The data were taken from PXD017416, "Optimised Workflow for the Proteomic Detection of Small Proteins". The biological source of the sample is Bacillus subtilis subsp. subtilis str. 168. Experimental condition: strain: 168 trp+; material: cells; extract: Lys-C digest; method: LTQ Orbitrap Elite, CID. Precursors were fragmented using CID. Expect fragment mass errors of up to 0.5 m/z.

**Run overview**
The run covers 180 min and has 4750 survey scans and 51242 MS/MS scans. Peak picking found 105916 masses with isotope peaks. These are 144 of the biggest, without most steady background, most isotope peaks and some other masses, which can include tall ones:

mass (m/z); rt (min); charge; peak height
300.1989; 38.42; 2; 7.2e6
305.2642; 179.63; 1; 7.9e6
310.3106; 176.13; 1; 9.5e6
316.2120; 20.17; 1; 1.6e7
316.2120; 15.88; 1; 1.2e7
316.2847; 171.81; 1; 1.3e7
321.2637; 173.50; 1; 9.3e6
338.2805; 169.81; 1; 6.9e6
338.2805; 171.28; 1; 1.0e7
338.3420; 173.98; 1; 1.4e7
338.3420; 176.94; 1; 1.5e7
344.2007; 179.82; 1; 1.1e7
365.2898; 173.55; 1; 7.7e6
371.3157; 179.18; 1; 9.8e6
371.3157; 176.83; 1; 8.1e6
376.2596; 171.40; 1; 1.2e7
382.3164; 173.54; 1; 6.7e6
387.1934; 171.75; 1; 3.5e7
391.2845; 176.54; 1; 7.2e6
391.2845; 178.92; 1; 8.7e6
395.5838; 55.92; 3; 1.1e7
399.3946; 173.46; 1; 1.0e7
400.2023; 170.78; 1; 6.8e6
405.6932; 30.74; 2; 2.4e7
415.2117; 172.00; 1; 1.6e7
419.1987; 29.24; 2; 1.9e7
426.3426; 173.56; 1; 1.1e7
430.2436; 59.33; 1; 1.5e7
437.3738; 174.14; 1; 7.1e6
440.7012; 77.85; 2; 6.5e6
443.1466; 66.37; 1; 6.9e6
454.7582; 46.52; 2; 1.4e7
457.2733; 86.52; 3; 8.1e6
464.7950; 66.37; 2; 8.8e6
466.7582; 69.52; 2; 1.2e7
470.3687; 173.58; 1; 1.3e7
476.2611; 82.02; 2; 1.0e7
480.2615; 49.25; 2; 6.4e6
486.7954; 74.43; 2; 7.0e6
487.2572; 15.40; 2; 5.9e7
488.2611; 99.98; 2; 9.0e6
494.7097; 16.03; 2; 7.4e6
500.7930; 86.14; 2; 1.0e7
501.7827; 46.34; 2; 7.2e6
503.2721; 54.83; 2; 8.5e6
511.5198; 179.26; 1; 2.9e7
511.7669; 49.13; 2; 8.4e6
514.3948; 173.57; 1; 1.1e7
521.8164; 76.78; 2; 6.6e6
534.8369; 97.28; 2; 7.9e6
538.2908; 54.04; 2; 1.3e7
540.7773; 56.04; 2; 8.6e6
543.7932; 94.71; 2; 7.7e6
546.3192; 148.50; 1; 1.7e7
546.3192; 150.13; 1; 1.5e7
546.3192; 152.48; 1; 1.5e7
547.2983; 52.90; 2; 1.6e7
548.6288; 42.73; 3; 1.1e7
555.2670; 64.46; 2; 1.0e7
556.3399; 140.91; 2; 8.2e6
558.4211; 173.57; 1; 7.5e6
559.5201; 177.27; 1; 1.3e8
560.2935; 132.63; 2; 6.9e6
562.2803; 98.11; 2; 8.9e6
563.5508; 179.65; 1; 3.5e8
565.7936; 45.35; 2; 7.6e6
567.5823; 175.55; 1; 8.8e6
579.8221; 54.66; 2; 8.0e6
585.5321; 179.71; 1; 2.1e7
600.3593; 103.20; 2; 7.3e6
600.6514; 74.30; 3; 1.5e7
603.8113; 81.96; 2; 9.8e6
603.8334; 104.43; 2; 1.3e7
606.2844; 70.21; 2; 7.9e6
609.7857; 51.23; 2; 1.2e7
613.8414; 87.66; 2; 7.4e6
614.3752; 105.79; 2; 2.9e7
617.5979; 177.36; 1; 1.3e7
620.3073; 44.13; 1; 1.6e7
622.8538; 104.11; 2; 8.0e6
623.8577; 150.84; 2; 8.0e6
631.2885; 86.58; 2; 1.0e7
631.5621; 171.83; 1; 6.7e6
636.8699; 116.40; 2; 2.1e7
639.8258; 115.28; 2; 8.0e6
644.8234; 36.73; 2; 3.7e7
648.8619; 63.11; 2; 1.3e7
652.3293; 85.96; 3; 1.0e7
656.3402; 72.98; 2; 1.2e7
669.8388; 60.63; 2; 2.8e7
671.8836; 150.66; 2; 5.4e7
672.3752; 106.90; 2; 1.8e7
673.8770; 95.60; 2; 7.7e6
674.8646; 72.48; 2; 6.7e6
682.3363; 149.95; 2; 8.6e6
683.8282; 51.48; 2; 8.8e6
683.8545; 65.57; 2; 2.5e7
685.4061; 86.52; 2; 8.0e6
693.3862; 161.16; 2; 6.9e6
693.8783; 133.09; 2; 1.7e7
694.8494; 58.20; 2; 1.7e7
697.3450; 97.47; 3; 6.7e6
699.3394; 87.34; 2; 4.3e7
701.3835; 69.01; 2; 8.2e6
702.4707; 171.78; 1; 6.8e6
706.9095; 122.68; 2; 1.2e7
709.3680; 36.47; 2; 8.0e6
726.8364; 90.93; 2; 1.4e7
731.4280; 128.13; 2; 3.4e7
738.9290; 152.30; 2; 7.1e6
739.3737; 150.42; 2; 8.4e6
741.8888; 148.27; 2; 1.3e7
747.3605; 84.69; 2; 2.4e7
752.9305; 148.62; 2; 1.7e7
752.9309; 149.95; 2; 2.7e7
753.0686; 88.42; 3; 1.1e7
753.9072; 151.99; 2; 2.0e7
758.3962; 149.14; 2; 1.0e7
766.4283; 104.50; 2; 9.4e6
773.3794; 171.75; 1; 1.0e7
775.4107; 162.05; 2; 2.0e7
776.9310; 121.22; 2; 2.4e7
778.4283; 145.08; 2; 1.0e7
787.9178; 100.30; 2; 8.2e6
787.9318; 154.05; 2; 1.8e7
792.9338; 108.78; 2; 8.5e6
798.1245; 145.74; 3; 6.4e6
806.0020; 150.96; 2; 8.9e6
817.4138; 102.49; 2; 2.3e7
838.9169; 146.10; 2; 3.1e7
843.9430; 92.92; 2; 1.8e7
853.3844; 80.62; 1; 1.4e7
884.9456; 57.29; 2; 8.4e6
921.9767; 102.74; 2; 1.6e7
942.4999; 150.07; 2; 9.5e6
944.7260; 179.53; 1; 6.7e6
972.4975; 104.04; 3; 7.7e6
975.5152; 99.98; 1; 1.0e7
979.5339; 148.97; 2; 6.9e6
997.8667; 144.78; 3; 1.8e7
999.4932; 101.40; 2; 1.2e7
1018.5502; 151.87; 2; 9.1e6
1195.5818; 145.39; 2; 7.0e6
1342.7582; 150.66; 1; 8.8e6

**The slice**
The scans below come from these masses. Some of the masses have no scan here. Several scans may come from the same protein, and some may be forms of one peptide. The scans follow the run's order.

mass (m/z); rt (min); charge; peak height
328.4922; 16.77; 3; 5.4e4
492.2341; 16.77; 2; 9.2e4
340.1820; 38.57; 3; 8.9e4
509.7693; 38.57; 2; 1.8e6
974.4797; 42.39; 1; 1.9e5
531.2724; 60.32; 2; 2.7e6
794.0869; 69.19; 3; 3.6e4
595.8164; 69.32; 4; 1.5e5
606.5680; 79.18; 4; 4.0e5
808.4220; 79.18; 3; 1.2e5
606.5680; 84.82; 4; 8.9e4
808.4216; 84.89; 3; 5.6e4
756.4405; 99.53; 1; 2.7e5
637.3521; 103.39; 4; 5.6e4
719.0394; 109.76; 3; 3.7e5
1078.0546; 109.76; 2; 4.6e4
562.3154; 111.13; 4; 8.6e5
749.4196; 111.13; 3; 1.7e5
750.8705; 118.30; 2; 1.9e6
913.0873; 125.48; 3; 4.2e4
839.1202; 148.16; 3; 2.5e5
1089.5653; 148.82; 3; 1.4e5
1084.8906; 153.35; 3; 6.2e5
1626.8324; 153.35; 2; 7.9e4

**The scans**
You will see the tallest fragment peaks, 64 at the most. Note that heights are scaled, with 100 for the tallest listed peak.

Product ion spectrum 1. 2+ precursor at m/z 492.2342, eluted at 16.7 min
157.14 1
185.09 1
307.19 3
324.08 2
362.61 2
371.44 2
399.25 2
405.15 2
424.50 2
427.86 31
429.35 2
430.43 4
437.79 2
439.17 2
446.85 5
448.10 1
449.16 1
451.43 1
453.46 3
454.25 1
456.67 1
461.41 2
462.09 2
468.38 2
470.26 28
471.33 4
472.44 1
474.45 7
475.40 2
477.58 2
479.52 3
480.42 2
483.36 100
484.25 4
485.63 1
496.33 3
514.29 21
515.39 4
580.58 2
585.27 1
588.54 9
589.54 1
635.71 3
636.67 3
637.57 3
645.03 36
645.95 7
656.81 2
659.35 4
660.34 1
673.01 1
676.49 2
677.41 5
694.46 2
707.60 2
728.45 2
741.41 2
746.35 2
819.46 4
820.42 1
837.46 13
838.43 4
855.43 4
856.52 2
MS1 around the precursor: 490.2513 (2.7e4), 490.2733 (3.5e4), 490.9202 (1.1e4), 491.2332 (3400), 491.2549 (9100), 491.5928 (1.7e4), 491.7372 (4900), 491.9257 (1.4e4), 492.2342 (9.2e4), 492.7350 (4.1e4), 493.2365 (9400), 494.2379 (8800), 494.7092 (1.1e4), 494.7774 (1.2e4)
Marked peaks:
y2 307.19
b3 399.25
y6^2 427.86
y3 470.26
y3 13C 471.33
prec-H2O^2 483.36
b4-H2O 496.33
b4 514.29
b4 13C 515.39
b5-H2O 659.35
b5 677.41
b6-H2O 819.46
b6 or y6-NH3 837.46
Proposed sequence: ELRDYC[Carbamidomethyl]K
Certainty: 99%

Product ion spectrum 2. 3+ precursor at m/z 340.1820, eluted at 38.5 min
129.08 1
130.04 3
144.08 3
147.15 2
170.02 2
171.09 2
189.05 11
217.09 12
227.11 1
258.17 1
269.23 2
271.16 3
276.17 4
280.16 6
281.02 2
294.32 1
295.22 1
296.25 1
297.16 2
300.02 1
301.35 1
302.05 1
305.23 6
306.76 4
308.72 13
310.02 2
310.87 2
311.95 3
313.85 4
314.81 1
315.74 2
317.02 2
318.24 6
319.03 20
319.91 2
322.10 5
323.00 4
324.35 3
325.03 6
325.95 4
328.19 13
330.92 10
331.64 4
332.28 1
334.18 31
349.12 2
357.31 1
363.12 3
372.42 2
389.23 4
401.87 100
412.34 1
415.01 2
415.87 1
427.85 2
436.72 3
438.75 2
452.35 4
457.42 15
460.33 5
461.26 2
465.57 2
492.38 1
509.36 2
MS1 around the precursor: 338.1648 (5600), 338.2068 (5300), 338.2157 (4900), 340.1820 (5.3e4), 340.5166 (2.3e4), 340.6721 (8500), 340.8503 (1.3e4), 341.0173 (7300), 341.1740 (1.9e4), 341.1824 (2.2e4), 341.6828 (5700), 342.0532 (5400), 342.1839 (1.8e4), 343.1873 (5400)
Marked peaks:
a2 189.05
b2 217.09
y2 276.17
b4^2 280.16
y5^2 308.72
prec-H2O^3 334.18
y3 389.23
y6^2 401.87
y7^2 452.35
y4 460.33
y4 13C 461.26
Proposed sequence: DTWRALEK
Certainty: 99%

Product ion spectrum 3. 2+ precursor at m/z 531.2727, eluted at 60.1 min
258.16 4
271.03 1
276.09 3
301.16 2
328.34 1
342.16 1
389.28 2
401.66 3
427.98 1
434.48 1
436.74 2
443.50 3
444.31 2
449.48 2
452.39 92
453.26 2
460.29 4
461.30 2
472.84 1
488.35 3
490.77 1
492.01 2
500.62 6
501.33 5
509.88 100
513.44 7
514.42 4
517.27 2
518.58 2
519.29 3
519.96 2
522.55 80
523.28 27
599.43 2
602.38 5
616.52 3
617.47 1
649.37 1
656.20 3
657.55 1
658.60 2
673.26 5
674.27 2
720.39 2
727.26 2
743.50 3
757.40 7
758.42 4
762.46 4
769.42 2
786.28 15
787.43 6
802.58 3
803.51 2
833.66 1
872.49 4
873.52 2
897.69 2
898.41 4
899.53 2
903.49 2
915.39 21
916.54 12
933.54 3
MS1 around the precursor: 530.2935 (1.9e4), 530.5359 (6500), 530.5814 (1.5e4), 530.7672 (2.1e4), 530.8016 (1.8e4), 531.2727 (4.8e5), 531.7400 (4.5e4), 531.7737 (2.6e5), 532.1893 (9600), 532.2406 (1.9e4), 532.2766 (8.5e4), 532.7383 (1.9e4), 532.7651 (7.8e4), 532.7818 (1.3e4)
Compared with scan 2, the neutral mass is about 43.01 Da heavier. Recurring here: that scan's y2, y4, y6^2 and y7^2.
Marked peaks:
y2-H2O 258.16
y2 276.09
y6^2 401.66
y7^2 452.39
y4 460.29
y4 13C 461.30
prec-H2O^2 522.55
b4 602.38
y5 616.52
y5 13C 617.47
b5-NH3 656.20
b5 673.26
b5 13C 674.27
b6-NH3 769.42
b6 786.28
b6 13C 787.43
y6 802.58
y6 13C 803.51
b7-NH3 898.41
b7-NH3 13C 899.53
b7 915.39
b7 13C 916.54
Proposed sequence: [Carbamyl]-DTWRALEK
Certainty: 90%

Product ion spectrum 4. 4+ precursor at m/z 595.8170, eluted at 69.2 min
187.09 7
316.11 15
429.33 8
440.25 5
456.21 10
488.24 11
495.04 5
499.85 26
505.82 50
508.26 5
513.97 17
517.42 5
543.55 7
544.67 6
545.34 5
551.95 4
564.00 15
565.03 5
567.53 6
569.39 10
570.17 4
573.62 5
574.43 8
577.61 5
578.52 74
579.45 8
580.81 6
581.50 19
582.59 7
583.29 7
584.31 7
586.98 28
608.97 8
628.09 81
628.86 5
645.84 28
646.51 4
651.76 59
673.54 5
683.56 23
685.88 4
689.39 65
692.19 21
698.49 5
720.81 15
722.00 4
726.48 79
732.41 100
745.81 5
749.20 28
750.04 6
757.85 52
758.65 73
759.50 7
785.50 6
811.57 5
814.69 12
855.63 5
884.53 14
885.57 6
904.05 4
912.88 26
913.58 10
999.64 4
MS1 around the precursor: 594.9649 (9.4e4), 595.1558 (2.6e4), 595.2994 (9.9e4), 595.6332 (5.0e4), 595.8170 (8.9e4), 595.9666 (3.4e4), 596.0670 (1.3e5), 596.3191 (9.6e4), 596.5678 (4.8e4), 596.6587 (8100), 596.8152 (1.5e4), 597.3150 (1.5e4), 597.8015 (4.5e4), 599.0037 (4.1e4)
Marked peaks:
b2 187.09
b3 316.11
b4 429.33
b9^2 or y12^3 499.85
y8^2 513.97
b10^2 564.00
y9^2 578.52
y10^2 628.09
y16^3 651.76
y17^3 689.39
y11^2 692.19
y18^3 732.41
y12^2 749.20
b7 785.50
b8 884.53
b8 13C 885.57
y15^2 912.88
Proposed sequence: DAEIKPMVNQVEFHPRLTQK
Certainty: 99%

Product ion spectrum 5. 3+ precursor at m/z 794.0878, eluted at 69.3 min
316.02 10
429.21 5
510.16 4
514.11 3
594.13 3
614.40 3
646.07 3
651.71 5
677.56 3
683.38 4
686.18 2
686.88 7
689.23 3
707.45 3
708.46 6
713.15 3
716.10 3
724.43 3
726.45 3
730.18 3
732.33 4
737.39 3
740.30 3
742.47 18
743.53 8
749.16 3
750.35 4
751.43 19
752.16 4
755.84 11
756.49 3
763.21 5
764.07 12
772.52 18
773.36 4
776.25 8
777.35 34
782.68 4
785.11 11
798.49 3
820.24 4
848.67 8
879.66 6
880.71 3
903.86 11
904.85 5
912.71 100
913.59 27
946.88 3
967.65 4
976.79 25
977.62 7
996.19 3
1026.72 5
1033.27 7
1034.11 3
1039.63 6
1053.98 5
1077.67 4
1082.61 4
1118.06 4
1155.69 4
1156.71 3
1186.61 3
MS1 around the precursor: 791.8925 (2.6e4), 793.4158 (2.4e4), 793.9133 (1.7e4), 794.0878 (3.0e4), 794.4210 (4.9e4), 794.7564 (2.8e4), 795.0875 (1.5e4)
Same neutral mass as scan 4, in a different charge state and at about the same time. The peaks in common include scan 4's b3, b4, b7, y12^2 and y15^2.
Marked peaks:
b3 316.02
b4 429.21
y6-H2O 724.43
y6 742.47
y6 13C 743.53
y12^2 749.16
b13^2 751.43
y19^3 755.84
b7 785.11
y13^2 798.49
y7 879.66
y7 13C 880.71
y15-H2O^2 or y15-NH3^2 903.86
y15^2 912.71
y16^2 976.79
y8 1026.72
y17^2 1033.27
y9 1155.69
y9 13C 1156.71
Proposed sequence: DAEIKPMVNQVEFHPRLTQK
Certainty: 99%

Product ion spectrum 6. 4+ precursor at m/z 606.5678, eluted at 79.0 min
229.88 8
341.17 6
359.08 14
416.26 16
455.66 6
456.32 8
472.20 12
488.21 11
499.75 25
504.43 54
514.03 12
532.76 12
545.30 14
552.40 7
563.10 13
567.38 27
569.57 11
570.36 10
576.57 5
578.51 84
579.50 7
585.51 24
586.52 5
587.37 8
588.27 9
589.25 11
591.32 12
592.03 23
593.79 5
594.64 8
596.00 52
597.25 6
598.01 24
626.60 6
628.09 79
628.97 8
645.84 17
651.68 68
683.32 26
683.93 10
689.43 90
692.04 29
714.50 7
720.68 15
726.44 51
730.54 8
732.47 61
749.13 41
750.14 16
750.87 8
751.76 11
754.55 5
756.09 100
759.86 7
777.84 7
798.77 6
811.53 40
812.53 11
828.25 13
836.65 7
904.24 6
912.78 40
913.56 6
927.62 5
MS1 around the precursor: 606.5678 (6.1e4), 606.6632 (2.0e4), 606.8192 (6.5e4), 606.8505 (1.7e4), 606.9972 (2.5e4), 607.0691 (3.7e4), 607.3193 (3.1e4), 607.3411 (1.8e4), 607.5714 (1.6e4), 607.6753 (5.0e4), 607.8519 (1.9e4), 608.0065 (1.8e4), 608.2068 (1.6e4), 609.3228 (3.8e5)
Compared with scan 5, the neutral mass is about 43.00 Da heavier. Shared peaks include that scan's y12^2, y13^2, y15^2 and y19^3. Shifted by that mass: that scan's b3 to 359.08, b4 to 472.20, b7 to 828.25.
Marked peaks:
b2 229.88
b3-H2O 341.17
b3 359.08
b4 472.20
y12^3 499.75
y8^2 514.03
y13^3 532.76
y9^2 578.51
b10^2 585.51
y10^2 628.09
y16^3 651.68
y17^3 689.43
y11^2 692.04
y18^3 732.47
y12^2 749.13
y19^3 756.09
y13^2 798.77
b7 828.25
y15^2 912.78
b8 927.62
Proposed sequence: [Carbamyl]-DAEIKPMVNQVEFHPRLTQK
Certainty: 70%
Alternatives: none of these (30%)

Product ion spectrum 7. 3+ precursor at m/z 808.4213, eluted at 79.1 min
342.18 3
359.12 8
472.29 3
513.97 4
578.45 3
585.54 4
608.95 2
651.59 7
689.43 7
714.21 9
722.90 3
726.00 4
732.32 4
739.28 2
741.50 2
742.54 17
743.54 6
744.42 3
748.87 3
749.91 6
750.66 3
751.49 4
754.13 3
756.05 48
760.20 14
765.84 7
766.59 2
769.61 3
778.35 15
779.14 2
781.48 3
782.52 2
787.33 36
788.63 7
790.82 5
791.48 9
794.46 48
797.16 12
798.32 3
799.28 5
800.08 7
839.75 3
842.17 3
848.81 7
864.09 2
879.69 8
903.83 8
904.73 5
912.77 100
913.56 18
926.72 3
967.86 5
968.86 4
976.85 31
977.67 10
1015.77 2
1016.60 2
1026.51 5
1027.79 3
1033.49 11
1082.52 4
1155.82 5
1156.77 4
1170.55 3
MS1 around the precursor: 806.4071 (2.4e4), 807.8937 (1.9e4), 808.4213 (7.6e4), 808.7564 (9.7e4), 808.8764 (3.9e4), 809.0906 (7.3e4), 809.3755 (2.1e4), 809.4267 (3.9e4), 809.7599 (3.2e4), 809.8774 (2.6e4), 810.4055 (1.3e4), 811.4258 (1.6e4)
Against scan 5, this peptide measures about 43.00 Da heavier. The peaks in common include scan 5's y6, y7, y8, y9, y15^2, y16^2, y17^2 and y19^3. Moved by the same mass: scan 5's b3 to 359.12.
Marked peaks:
b3 359.12
b10^2 585.54
y6 742.54
y6 13C 743.54
y19^3 756.05
b19^3 760.20
y14^2 864.09
y7 879.69
y15^2 912.77
y16^2 976.85
y8 1026.51
y17^2 1033.49
y9 1155.82
y9 13C 1156.77
Proposed sequence: [Carbamyl]-DAEIKPMVNQVEFHPRLTQK
Certainty: 75%
Alternatives: none of these (25%)

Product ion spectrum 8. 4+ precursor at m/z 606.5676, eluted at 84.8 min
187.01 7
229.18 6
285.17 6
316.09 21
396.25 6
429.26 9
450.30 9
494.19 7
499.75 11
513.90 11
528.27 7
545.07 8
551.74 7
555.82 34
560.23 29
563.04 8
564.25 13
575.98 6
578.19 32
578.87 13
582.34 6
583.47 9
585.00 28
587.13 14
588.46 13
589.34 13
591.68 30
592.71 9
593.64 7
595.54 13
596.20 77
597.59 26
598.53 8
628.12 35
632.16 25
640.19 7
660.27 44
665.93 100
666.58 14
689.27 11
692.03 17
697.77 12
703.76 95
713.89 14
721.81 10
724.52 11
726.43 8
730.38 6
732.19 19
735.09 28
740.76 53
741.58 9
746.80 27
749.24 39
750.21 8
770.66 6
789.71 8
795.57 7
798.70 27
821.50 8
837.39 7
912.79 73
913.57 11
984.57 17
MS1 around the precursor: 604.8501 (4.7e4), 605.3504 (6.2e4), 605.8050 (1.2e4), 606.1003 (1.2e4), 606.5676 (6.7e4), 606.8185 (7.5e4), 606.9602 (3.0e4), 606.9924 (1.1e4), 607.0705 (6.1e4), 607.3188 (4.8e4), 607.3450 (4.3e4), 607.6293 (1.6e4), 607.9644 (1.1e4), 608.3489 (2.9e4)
Compared with scan 5, this peptide measures about 43.00 Da heavier. Recurring here: that scan's b3, b4, y12^2, y13^2 and y15^2.
Marked peaks:
b2 187.01
b3 316.09
b4 429.26
y12^3 499.75
y8^2 513.90
b5-H2O 582.34
y10^2 628.12
y16^3 665.93
y11^2 692.03
y17^3 703.76
y6-H2O 724.52
y12^2 749.24
y13^2 798.70
y15^2 912.79
Proposed sequence: DAEIK[Carbamyl]PMVNQVEFHPRLTQK
Certainty: 90%

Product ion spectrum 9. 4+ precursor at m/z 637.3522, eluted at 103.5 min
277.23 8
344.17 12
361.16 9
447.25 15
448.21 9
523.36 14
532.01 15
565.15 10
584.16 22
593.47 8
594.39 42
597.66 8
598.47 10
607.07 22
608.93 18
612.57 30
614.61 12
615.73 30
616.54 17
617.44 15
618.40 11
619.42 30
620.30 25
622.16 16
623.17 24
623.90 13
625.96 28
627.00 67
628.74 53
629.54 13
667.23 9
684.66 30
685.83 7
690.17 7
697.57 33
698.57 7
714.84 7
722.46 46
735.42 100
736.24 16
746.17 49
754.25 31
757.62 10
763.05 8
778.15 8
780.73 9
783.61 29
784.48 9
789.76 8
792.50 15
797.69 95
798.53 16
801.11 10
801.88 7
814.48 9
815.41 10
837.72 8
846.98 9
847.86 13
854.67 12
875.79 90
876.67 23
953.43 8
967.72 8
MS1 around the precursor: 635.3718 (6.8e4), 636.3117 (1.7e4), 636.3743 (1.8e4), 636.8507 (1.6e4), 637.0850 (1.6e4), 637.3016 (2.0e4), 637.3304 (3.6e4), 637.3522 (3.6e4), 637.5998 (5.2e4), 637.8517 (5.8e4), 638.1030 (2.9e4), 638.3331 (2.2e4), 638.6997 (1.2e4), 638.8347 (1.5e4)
Marked peaks:
b3 344.17
y19^3 735.42
y12^2 754.25
y13^2 797.69
y14^2 846.98
b8 854.67
y15^2 875.79
b9 953.43
y17^2 967.72
Proposed sequence: DGK[Carbamyl]IRAIGVSNFQVHHLEELLK
Certainty: 50%
Alternatives: [Carbamyl]-DGKIRAIGVSNFQVHHLEELLK (30%); none of these (20%)

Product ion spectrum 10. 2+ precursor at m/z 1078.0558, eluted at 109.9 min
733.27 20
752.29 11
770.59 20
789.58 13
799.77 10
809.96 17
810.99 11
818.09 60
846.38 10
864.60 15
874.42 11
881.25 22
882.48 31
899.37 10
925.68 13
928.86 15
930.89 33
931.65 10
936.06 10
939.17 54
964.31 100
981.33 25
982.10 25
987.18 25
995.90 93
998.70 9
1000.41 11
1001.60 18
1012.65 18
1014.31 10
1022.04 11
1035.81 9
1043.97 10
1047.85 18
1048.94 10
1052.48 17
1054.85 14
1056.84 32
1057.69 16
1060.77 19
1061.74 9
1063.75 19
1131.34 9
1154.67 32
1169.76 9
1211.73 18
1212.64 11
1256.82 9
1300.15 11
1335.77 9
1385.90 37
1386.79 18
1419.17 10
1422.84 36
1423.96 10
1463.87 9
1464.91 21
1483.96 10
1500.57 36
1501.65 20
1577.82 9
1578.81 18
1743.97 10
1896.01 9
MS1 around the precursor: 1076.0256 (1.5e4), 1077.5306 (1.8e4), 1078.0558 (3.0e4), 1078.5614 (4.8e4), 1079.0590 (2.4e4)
Marked peaks:
y6 733.27
b7 770.59
b15^2 818.09
b8-NH3 or b16^2 882.48
b8 899.37
y16^2 928.86
b17^2 939.17
y17^2 964.31
b18^2 995.90
y9 1001.60
b10 1154.67
b11 1211.73
b11 13C 1212.64
y11 1256.82
y12 1385.90
y12 13C 1386.79
b13 1422.84
b13 13C 1423.96
y13 1500.57
y13 13C 1501.65
Proposed sequence: IDALNKDERVGPNPDELLF
Certainty: 99%

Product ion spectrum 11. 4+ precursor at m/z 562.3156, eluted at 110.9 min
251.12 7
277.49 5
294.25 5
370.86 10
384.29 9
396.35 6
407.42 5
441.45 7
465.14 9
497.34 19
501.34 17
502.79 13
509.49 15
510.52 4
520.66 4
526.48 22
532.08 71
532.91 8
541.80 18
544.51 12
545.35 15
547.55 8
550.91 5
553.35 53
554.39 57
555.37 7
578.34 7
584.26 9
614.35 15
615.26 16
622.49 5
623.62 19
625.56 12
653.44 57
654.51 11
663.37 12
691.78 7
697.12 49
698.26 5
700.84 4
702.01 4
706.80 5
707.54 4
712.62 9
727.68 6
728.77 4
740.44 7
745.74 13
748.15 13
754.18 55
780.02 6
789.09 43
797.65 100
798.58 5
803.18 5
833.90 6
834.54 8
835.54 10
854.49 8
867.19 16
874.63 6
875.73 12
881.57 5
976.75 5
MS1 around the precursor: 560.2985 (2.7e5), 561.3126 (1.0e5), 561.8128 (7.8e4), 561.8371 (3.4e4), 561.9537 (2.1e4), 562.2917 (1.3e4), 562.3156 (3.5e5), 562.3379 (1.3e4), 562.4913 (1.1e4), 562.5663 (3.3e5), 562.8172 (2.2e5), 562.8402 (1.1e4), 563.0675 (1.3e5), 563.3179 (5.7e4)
Marked peaks:
b7^2 370.86
b3 384.29
y7^2 441.45
y11^3 465.14
b4 497.34
b9^2 501.34
y13^3 532.08
b5 554.39
b5 13C 555.37
y15^3 584.26
y5-NH3 or y10-H2O^2 614.35
y10^2 623.62
b16^3 or a6 625.56
b6 653.44
b6 13C 654.51
b17^3 663.37
y11^2 697.12
b7 740.44
y12^2 754.18
y13^2 797.65
b8 854.49
y15^2 875.73
y7 881.57
Proposed sequence: [Carbamyl]-IRAIGVSNFQVHHLEELLK
Certainty: 70%
Alternatives: none of these (30%)

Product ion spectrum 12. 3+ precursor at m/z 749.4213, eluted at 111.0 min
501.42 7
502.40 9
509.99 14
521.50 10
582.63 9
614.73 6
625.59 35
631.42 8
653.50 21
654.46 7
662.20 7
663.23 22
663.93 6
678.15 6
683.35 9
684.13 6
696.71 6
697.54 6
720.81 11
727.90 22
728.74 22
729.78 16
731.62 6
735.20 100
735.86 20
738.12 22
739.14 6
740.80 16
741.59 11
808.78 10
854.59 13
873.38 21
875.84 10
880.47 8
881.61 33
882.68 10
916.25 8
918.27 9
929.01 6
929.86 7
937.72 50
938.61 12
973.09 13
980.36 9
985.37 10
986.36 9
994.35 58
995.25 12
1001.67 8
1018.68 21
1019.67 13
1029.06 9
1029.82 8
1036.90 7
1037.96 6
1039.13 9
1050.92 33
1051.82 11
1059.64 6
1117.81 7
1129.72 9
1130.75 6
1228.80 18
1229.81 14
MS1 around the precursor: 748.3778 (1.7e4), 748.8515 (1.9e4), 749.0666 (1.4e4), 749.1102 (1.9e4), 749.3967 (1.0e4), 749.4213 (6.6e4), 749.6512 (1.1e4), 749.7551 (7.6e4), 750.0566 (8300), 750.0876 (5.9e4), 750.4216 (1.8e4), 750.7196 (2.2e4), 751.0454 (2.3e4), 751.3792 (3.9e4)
Marked peaks:
b9^2 501.42
y4 502.40
y8^2 509.99
b16^3 625.59
y5 631.42
b6 653.50
b6 13C 654.46
b12^2 683.35
b14^2 808.78
b8 854.59
b15^2 873.38
y15^2 875.84
y7 881.61
y7 13C 882.68
b16^2 937.72
b17^2 994.35
y8 1018.68
y8 13C 1019.67
b18^2 1050.92
y9 1117.81
b10 1129.72
b10 13C 1130.75
b11 1228.80
b11 13C 1229.81
Proposed sequence: [Carbamyl]-IRAIGVSNFQVHHLEELLK
Certainty: 75%
Alternatives: none of these (25%)

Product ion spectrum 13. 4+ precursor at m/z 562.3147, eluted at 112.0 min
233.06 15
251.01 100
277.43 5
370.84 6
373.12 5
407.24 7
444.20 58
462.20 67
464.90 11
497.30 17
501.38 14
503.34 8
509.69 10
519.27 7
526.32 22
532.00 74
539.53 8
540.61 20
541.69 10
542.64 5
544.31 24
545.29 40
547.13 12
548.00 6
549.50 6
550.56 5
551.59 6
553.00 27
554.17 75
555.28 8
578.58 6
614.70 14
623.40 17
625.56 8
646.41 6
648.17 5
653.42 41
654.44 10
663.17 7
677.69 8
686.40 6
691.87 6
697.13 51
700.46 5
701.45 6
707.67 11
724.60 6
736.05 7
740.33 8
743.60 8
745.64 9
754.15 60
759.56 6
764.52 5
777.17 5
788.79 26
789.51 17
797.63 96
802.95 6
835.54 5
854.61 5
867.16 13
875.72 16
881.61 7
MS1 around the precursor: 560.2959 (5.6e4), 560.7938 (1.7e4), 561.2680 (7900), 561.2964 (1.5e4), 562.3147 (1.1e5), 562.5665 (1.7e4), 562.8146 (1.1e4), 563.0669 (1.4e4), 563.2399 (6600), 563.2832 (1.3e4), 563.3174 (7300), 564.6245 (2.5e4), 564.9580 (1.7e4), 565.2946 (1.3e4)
Marked peaks:
b4 497.30
b9^2 501.38
y13^3 532.00
b14^3 539.53
b5 554.17
b5 13C 555.28
y10^2 623.40
b6 653.42
b6 13C 654.44
y11^2 697.13
b7 740.33
y12^2 754.15
y13^2 797.63
b8 854.61
y15^2 875.72
y7 881.61
Proposed sequence: [Carbamyl]-IRAIGVSNFQVHHLEELLK
Certainty: 60%
Alternatives: none of these (40%)

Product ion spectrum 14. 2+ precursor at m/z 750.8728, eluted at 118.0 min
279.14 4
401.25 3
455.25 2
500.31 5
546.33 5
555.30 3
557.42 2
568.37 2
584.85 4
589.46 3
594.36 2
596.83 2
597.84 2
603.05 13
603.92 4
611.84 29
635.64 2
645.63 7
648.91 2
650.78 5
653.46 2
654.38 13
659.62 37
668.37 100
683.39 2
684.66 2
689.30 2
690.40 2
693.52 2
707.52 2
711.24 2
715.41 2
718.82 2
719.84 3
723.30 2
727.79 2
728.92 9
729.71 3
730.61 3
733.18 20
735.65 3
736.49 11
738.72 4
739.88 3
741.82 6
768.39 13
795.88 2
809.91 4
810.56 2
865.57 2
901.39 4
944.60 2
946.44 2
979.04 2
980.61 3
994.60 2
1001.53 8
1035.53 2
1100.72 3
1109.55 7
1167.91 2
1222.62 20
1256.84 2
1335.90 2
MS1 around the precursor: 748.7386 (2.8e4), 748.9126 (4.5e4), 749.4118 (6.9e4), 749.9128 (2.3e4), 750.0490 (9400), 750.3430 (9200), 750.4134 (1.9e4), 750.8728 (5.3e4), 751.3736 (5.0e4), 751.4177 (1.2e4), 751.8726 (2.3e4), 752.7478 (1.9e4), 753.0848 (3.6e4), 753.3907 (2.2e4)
Relative to scan 10, this peptide measures about 654.37 Da lighter. Recurring here: scan 10's y9 and y11. Moved by the same mass, divided by the ion's charge: scan 10's b10 to 500.31 (b4 here), b11 to 557.42 (b5 here), b13 to 768.39 (b7 here), b17^2 to 611.84 (b11^2 here), b18^2 to 668.37 (b12^2 here).
Marked peaks:
y2 279.14
b3 401.25
b4 500.31
b5 557.42
b11-H2O^2 603.05
b11^2 611.84
b6 654.38
b12-H2O^2 659.62
b12^2 668.37
y6-H2O 715.41
b7 768.39
b8 865.57
y8 944.60
b9 980.61
y9 1001.53
y10 1100.72
b10 1109.55
b11 1222.62
y11 1256.84
Proposed sequence: DERVGPNPDELLF
Certainty: 99%

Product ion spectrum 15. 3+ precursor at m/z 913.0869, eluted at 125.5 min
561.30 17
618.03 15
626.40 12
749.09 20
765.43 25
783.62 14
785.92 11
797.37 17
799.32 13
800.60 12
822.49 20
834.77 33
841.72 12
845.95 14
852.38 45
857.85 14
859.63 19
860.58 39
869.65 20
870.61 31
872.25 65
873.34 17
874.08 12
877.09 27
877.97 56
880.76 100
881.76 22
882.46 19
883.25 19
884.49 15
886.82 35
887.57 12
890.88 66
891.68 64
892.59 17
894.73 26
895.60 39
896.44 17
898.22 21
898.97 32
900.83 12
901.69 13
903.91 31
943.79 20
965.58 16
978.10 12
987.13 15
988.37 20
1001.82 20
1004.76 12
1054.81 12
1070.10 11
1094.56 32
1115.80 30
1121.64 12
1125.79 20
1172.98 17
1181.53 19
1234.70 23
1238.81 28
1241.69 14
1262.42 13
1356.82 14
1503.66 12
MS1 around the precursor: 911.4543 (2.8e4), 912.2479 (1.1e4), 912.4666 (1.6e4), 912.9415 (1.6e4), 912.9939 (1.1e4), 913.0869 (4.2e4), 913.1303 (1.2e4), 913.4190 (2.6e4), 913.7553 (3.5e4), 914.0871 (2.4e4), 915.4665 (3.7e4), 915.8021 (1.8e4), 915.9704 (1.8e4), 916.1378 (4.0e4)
Marked peaks:
b9^2 or b4-H2O 561.30
b10^2 618.03
b12^2 749.09
y6 765.43
b13^2 822.49
y7 852.38
b14-H2O^2 877.97
b14^2 886.82
b15^2 943.79
y8 965.58
b16-H2O^2 978.10
b16^2 987.13
y9 1094.56
b18^2 1115.80
b9 1121.64
b19^2 1172.98
b10 1234.70
b20^2 1238.81
y10 1241.69
y11 1356.82
y12 1503.66
Proposed sequence: [Carbamyl]-EHRIIENADIFDFELSQEDMDK
Certainty: 35%
Alternatives: none of these (65%)

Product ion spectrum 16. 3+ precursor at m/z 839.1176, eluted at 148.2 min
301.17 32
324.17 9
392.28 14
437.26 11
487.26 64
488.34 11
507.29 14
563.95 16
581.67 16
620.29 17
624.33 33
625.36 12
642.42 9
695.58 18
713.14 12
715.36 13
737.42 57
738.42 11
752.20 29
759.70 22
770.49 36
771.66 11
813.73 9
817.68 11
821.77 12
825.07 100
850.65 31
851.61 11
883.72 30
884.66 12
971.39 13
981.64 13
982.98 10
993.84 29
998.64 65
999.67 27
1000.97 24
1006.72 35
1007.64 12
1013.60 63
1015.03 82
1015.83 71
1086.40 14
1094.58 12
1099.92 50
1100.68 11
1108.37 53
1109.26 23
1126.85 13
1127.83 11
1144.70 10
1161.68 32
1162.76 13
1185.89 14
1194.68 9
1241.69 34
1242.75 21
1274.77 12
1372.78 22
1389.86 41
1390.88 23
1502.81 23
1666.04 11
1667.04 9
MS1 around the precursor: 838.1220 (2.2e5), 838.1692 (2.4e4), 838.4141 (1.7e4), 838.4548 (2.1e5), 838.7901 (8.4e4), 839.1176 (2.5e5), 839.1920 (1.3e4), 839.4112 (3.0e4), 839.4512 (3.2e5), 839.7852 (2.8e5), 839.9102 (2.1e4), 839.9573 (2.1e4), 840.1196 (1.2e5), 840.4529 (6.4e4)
Marked peaks:
y3 301.17
y4 487.26
y4 13C 488.34
y9^2 563.95
b9^2 581.67
y5 624.33
b5 642.42
b11^2 695.58
y17^3 715.36
y6 737.42
y6 13C 738.42
b12^2 752.20
y12^2 759.70
b6 770.49
b6 13C 771.66
y7 850.65
y7 13C 851.61
b8 998.64
b8 13C 999.67
y8 1013.60
b16^2 1015.03
b17^2 1108.37
b9-NH3 1144.70
b9 1161.68
b9 13C 1162.76
y10 1241.69
y10 13C 1242.75
b10 1274.77
b11 1389.86
b11 13C 1390.88
b12 1502.81
b13 1666.04
b13 13C 1667.04
Proposed sequence: [Carbamyl]-SLERLQLDYLDLYLIHWPGK
Certainty: 75%
Alternatives: none of these (25%)

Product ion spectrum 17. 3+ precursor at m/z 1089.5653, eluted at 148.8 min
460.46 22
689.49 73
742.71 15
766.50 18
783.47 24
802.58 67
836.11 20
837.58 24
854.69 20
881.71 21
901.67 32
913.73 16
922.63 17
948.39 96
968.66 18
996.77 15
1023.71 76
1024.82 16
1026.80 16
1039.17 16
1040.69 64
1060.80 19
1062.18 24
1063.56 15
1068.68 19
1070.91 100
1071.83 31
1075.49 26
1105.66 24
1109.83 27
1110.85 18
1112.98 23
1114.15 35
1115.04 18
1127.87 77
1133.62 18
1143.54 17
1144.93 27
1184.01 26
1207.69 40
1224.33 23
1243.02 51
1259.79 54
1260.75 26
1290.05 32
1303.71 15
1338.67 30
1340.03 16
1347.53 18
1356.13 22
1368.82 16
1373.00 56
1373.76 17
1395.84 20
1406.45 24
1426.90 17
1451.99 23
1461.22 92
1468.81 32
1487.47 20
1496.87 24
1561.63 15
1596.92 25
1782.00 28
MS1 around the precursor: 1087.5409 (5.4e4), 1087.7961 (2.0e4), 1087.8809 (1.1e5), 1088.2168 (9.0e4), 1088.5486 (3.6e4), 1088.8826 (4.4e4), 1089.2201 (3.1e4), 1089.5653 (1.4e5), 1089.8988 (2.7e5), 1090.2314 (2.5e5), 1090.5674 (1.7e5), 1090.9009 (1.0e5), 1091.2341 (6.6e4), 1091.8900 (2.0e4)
Marked peaks:
y4 460.46
y6 689.49
b7-NH3 766.50
b7 783.47
y7 802.58
y15^2 836.11
b8-NH3 837.58
b8 854.69
y8 901.67
b17^2 948.39
b9 1040.69
y19^2 1070.91
y20^2 1114.15
b21^2 1184.01
b22-H2O^2 1224.33
y22^2 1243.02
y11 1259.79
y11 13C 1260.75
b23^2 1290.05
y12 1373.00
b26-H2O^2 1451.99
b26^2 1461.22
b13 1468.81
b27-H2O^2 1487.47
b14 1596.92
b16 1782.00
Proposed sequence: [Carbamidomethyl]-GQGIQLEAWSPLMQGQLLDNEVLTQIAEK
Certainty: 30%
Alternatives: GQGIQLE[Carbamidomethyl]AWSPLMQGQLLDNEVLTQIAEK (5%); none of these (65%)

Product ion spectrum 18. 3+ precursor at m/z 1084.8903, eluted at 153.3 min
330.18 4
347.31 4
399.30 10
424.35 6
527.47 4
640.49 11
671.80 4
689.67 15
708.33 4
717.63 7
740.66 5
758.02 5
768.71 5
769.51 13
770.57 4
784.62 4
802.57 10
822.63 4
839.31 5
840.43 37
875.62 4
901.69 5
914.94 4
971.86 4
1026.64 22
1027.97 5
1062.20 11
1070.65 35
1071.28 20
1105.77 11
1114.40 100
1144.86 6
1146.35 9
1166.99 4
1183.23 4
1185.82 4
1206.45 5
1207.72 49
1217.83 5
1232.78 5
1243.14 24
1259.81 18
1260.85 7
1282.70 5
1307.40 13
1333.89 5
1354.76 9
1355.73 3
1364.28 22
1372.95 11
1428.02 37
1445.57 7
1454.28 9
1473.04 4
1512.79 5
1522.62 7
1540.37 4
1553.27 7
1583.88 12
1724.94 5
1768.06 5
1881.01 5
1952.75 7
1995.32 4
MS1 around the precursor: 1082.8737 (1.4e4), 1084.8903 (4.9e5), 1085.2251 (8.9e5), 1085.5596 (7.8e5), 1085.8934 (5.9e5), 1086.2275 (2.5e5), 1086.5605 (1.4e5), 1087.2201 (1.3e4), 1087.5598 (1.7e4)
Marked peaks:
y3 347.31
b4 399.30
b5 527.47
b6 640.49
y6 689.67
b7 769.51
b7 13C 770.57
y7-H2O 784.62
y7 802.57
b8-H2O 822.63
b8 840.43
b16-H2O^2 875.62
y8 901.69
b9 1026.64
y19^2 1070.65
y20^2 1114.40
y10 1144.86
y22^2 1243.14
y11 1259.81
y11 13C 1260.85
b23^2 1282.70
y23^2 1307.40
y12-H2O or y24-H2O^2 1354.76
y12 1372.95
y25^2 1428.02
y27^2 1512.79
b16 1768.06
b17 1881.01
Proposed sequence: [Carbamyl]-GQGIQLEAWSPLMQGQLLDNEVLTQIAEK
Certainty: 90%

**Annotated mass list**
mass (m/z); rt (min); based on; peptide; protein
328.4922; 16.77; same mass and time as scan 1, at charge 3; ELRDYC[Carbamidomethyl]K; yvgN
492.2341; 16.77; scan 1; ELRDYC[Carbamidomethyl]K; yvgN
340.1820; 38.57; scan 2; DTWRALEK; yvgN
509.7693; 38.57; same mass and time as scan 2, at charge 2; DTWRALEK; yvgN
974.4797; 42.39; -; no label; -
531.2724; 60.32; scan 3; [Carbamyl]-DTWRALEK; yvgN
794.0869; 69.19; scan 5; DAEIKPMVNQVEFHPRLTQK; yvgN
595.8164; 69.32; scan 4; DAEIKPMVNQVEFHPRLTQK; yvgN
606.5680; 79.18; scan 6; [Carbamyl]-DAEIKPMVNQVEFHPRLTQK (uncertain); yvgN, if the peptide is right
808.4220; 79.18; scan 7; [Carbamyl]-DAEIKPMVNQVEFHPRLTQK (uncertain); yvgN, if the peptide is right
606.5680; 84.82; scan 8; DAEIK[Carbamyl]PMVNQVEFHPRLTQK; yvgN
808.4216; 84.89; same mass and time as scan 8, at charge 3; DAEIK[Carbamyl]PMVNQVEFHPRLTQK; yvgN
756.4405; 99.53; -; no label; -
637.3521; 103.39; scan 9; DGK[Carbamyl]IRAIGVSNFQVHHLEELLK (site uncertain); yvgN
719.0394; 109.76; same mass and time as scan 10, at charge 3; IDALNKDERVGPNPDELLF; yvgN
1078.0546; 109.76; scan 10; IDALNKDERVGPNPDELLF; yvgN
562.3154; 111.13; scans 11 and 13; [Carbamyl]-IRAIGVSNFQVHHLEELLK (uncertain); yvgN, if the peptide is right
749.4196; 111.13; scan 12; [Carbamyl]-IRAIGVSNFQVHHLEELLK (uncertain); yvgN, if the peptide is right
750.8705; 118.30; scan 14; DERVGPNPDELLF; yvgN
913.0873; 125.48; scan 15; [Carbamyl]-EHRIIENADIFDFELSQEDMDK (only a guess); yvgN, if the peptide is right
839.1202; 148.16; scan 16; [Carbamyl]-SLERLQLDYLDLYLIHWPGK (uncertain); yvgN, if the peptide is right
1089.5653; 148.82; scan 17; [Carbamidomethyl]-GQGIQLEAWSPLMQGQLLDNEVLTQIAEK (only a guess); yvgN, if the peptide is right
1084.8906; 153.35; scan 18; [Carbamyl]-GQGIQLEAWSPLMQGQLLDNEVLTQIAEK; yvgN
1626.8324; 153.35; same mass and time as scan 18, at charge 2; [Carbamyl]-GQGIQLEAWSPLMQGQLLDNEVLTQIAEK; yvgN

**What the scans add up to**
- Scans 1, 2, 3, 4, 5, 8, 9, 10, 14 and 18: 7 peptides of Glyoxal reductase (yvgN, O32210). These scans cover residues 121-128, 132-209 and 258-276 of its 276 residues. Scans 6, 7, 11, 12, 13, 15, 16 and 17 may belong here too.